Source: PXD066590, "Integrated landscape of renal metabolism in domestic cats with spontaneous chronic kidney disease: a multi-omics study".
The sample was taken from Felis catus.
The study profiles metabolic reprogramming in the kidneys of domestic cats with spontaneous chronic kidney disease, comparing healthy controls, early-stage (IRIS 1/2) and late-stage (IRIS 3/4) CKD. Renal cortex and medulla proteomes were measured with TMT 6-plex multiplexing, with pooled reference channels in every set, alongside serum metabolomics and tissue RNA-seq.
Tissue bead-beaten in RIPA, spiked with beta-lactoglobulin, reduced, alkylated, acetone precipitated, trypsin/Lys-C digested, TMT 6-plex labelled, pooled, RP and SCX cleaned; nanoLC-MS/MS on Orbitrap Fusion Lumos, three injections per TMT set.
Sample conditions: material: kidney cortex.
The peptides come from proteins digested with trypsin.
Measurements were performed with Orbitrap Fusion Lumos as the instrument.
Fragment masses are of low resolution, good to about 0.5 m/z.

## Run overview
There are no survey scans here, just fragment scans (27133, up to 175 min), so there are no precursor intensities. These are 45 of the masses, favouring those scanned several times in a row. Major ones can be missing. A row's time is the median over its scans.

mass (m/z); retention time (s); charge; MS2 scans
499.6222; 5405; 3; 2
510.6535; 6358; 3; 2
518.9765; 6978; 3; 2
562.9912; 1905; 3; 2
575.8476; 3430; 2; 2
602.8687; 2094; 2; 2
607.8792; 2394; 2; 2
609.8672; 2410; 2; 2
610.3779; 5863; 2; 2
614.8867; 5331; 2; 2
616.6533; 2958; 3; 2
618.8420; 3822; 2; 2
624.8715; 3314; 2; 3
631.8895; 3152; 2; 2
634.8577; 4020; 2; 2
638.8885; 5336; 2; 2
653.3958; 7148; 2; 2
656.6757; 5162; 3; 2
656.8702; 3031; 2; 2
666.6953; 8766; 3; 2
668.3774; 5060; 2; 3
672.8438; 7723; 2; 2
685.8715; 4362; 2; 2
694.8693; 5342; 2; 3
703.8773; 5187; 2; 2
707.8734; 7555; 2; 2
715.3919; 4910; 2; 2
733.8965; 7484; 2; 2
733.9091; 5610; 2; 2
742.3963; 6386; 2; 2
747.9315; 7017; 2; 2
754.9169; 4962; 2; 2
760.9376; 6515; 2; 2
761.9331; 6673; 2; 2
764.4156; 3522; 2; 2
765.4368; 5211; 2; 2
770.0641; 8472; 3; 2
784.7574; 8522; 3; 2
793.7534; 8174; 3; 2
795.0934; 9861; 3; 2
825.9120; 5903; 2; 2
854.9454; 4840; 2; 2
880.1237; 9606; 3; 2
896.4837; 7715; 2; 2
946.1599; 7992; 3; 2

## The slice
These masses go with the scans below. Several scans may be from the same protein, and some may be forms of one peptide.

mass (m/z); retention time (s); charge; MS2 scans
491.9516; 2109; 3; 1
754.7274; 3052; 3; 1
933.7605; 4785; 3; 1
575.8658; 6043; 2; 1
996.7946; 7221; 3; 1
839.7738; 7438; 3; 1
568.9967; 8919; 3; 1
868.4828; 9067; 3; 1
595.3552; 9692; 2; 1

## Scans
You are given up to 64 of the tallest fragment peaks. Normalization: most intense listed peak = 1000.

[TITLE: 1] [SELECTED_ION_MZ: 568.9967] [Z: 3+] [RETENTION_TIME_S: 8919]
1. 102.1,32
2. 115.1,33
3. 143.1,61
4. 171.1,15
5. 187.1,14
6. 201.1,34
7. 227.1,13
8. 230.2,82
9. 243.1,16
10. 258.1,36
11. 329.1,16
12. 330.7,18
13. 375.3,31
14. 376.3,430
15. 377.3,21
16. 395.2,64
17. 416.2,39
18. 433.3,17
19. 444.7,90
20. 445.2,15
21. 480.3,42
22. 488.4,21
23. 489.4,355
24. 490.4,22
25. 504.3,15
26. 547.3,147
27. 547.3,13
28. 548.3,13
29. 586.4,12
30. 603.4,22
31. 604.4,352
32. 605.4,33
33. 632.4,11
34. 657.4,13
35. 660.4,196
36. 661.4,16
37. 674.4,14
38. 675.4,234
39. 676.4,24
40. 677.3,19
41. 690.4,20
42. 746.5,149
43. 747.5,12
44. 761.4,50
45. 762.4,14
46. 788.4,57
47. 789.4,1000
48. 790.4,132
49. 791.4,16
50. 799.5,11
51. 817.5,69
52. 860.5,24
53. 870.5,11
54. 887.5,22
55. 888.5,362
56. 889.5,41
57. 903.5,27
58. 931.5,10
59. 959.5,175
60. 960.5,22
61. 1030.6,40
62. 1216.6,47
Peptide call: [+229.1629]-LM[+15.9949]NAAVALHVPPAR (80%)
Fragment matches: 395.2 [y_7(2+)], 480.3 [y_9(2+)], 604.4 [b_3], 605.4 [b_3+i], 675.4 [b_4], 746.5 [b_5], 747.5 [b_5+i], 789.4 [y_7], 790.4 [y_7+i], 817.5 [a_6], 860.5 [y_8], 959.5 [y_9], 960.5 [y_9+i], 1030.6 [y_10]

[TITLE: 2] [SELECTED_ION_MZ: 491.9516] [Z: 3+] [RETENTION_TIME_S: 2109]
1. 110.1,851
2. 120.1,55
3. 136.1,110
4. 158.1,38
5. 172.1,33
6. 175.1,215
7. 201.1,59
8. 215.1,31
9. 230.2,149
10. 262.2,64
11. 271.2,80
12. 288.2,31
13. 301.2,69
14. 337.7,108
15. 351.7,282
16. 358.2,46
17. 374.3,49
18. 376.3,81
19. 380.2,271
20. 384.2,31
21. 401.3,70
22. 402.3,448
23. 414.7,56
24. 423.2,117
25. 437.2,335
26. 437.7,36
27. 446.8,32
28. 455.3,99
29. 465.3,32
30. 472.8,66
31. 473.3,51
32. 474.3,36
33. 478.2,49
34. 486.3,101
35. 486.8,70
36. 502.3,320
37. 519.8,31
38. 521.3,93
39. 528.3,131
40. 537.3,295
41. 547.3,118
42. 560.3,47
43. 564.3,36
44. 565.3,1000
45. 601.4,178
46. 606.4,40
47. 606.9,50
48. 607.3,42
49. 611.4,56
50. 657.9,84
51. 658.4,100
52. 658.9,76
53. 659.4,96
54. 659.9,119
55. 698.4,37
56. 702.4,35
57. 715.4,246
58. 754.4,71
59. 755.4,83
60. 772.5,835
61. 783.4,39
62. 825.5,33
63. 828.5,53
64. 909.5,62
Peptide call: [+229.1629]-NGEAIDRSLLR selected as M+1 (98%)
Fragment matches: 158.1 [y_1-NH3], 175.1 [y_1], 271.2 [y_2-NH3], 288.2 [y_2], 380.2 [y_6(2+)], 437.2 [y_7(2+)], 502.3 [a_3], 565.3 [y_10(2+)], 601.4 [b_4]

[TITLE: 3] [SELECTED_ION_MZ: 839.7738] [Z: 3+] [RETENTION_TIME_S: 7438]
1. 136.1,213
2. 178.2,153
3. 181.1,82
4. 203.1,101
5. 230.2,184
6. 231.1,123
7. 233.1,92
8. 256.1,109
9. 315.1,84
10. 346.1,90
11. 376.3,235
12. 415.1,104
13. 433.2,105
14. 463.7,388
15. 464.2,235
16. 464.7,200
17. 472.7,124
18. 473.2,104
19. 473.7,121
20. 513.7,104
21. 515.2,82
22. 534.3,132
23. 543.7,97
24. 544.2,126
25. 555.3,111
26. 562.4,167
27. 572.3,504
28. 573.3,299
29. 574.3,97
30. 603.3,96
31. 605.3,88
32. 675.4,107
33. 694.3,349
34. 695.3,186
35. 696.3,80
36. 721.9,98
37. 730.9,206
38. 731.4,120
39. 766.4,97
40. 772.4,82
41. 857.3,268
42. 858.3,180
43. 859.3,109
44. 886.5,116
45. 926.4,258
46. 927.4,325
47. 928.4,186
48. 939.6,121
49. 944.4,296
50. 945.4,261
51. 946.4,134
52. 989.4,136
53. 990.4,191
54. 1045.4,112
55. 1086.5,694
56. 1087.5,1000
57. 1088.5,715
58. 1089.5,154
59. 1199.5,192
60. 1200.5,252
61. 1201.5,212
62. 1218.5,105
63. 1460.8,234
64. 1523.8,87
Peptide call: [+229.1629]-GGAAGM[+15.9949]AGAGAGAGARGGAAAGVEARAR selected as M+3 (50%); or [+229.1629]-ESQRERDSAEVGEGNPAPK[+229.1629] selected as M+3 (5%)
More than one peptide fits the precursor and some of the fragments.
Fragment matches (best match): 415.1 [b_3 or y_8(2+)], 473.2 [y_4], 772.4 [b_18(2+)], 1086.5 [y_26(2+)]

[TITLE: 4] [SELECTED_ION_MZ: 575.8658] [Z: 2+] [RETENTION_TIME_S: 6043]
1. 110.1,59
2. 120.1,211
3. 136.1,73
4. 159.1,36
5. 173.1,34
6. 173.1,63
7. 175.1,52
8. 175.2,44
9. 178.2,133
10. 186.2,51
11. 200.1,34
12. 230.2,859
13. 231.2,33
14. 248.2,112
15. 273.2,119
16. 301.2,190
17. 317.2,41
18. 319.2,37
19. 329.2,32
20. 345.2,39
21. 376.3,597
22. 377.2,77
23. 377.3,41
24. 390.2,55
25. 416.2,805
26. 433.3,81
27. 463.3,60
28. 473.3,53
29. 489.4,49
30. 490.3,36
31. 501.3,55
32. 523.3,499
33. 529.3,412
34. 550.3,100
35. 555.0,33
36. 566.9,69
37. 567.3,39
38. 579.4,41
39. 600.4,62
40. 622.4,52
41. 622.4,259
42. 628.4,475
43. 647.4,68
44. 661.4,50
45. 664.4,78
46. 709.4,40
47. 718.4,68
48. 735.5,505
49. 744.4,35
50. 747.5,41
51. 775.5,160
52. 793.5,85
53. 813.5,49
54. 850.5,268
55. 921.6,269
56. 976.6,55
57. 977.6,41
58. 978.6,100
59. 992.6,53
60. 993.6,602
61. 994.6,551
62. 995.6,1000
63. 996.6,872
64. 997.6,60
Peptide call: no confident match

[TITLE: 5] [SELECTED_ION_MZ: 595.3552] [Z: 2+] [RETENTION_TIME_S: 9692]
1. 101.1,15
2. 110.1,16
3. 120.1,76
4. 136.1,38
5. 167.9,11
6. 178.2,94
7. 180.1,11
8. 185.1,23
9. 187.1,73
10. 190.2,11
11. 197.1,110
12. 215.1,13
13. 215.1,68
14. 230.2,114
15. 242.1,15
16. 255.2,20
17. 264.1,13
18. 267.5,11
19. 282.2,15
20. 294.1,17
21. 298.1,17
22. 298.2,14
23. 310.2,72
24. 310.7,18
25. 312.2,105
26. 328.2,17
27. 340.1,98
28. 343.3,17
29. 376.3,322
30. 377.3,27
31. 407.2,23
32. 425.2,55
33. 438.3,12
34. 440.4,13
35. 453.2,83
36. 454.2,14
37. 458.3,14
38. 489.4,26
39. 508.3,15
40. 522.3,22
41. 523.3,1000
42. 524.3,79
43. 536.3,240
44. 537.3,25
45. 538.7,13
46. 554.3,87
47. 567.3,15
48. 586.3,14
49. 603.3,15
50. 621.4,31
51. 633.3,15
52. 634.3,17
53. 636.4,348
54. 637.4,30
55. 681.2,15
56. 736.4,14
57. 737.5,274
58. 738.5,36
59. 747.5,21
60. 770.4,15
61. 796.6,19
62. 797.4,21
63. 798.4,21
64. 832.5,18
Peptide call: [+42.0106]-AAGRRLM[+15.9949]K[+229.1629] (99%)
Fragment matches: 185.1 [b_2], 376.3 [y_1], 377.3 [y_1+i], 523.3 [y_2], 524.3 [y_2+i], 536.3 [b_5-H2O], 554.3 [b_5], 636.4 [y_3], 637.4 [y_3+i], 797.4 [b_7-NH3]

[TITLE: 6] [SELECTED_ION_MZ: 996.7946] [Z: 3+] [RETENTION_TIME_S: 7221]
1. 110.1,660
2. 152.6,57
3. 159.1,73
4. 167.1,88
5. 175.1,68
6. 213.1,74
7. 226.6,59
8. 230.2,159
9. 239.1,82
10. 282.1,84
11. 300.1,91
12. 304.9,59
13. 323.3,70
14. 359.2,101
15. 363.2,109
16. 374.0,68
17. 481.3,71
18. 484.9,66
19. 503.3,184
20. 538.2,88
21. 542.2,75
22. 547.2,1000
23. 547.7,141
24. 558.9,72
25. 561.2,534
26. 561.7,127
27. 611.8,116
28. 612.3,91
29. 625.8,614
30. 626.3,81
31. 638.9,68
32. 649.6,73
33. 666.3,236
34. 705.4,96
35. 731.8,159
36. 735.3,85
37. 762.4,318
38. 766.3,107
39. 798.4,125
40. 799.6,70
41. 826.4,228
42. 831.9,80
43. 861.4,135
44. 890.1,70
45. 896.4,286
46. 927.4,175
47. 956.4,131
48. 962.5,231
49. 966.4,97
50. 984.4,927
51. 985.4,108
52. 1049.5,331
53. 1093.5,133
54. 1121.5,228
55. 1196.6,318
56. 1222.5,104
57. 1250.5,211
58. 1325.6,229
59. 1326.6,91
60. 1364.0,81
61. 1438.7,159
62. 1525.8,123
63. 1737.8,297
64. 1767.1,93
Peptide call: [+229.1629]-ESGYC[+57.0215]TGHEPDSLEFSTVGGWVSTR selected as M+1 (90%)
Fragment matches: 110.1 [immonium H], 159.1 [immonium W], 175.1 [y_1], 359.2 [b_1], 363.2 [y_3], 503.3 [b_3], 561.2 [b_8(2+)], 625.8 [b_9(2+)], 666.3 [b_4], 705.4 [y_6], 731.8 [b_11(2+)], 762.4 [y_7], 766.3 [b_12-H2O(2+)], 798.4 [a_5], 826.4 [b_5], 831.9 [b_13(2+)], 861.4 [y_8], 896.4 [b_14(2+)], 927.4 [b_6], 956.4 [a_7], 962.5 [y_9], 966.4 [b_7-H2O], 984.4 [b_7], 985.4 [b_7+i], 1049.5 [y_10], 1093.5 [a_8], 1121.5 [b_8], 1196.6 [y_11], 1222.5 [a_9], 1250.5 [b_9], 1325.6 [y_12], 1326.6 [y_12+i], 1438.7 [y_13], 1525.8 [y_14], 1737.8 [y_16]

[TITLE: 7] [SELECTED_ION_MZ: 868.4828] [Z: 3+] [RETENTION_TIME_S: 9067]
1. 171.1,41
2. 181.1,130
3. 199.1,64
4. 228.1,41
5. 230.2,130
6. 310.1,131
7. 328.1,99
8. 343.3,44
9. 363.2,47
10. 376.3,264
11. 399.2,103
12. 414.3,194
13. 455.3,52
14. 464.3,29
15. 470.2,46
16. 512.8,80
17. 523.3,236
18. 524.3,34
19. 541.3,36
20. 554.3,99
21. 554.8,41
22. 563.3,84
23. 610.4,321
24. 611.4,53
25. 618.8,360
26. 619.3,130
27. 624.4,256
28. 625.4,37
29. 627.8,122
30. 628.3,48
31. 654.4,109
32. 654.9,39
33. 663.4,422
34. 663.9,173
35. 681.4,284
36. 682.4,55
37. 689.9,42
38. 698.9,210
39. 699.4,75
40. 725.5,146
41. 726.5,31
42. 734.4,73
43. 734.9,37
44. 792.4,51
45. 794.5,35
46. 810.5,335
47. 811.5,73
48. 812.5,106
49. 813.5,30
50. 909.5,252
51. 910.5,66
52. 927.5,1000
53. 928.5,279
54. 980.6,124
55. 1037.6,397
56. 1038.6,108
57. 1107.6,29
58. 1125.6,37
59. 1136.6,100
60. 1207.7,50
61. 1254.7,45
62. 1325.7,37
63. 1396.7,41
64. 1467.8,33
Peptide call: none found

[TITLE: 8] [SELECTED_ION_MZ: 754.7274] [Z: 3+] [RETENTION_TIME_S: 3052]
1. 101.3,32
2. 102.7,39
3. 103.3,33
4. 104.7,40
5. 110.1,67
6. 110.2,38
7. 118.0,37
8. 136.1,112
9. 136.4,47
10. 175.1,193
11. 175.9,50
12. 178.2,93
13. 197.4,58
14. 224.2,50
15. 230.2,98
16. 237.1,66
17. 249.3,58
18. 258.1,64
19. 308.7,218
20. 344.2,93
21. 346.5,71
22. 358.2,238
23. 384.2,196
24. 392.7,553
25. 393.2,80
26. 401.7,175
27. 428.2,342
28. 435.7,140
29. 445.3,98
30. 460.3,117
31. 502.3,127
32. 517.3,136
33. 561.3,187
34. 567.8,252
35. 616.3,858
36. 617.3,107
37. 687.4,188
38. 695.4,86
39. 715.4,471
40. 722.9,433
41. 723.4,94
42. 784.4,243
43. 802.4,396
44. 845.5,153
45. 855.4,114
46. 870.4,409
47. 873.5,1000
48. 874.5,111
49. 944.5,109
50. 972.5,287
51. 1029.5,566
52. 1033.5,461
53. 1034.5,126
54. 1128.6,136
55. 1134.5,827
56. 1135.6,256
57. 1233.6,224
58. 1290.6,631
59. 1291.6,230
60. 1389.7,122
Peptide call: no peptide assigned

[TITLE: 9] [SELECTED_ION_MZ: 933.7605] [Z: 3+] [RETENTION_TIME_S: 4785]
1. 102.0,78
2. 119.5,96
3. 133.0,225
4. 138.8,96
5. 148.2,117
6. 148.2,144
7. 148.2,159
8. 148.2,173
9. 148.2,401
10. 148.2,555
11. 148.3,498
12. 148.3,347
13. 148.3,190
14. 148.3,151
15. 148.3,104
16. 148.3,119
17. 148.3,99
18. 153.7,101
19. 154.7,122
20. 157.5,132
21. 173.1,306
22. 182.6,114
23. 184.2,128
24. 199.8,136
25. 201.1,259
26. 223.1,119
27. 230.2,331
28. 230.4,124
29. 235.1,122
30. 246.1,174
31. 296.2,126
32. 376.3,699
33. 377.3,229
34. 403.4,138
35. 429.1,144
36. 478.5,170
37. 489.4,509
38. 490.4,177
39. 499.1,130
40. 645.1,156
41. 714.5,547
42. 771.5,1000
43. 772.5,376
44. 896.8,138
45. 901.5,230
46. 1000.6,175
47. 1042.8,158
Peptide call: no peptide assigned

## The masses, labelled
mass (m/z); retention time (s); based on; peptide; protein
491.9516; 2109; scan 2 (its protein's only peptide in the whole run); [+229.1629]-NGEAIDRSLLR selected as M+1; CUL4B (rests on one peptide)
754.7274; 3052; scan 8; unlabelled; -
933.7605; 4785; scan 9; unlabelled; -
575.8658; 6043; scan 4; unlabelled; -
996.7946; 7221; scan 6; [+229.1629]-ESGYC[+57.0215]TGHEPDSLEFSTVGGWVSTR selected as M+1; AGPS
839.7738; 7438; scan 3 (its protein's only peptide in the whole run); [+229.1629]-GGAAGM[+15.9949]AGAGAGAGARGGAAAGVEARAR selected as M+3 (only a guess); MTCH1, if the peptide is right (rests on one peptide)
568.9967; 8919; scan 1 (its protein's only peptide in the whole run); [+229.1629]-LM[+15.9949]NAAVALHVPPAR (uncertain); THA1, if the peptide is right (rests on one peptide)
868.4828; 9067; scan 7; unlabelled; -
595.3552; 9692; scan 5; [+42.0106]-AAGRRLM[+15.9949]K[+229.1629]; a variant or close relative of MRPL13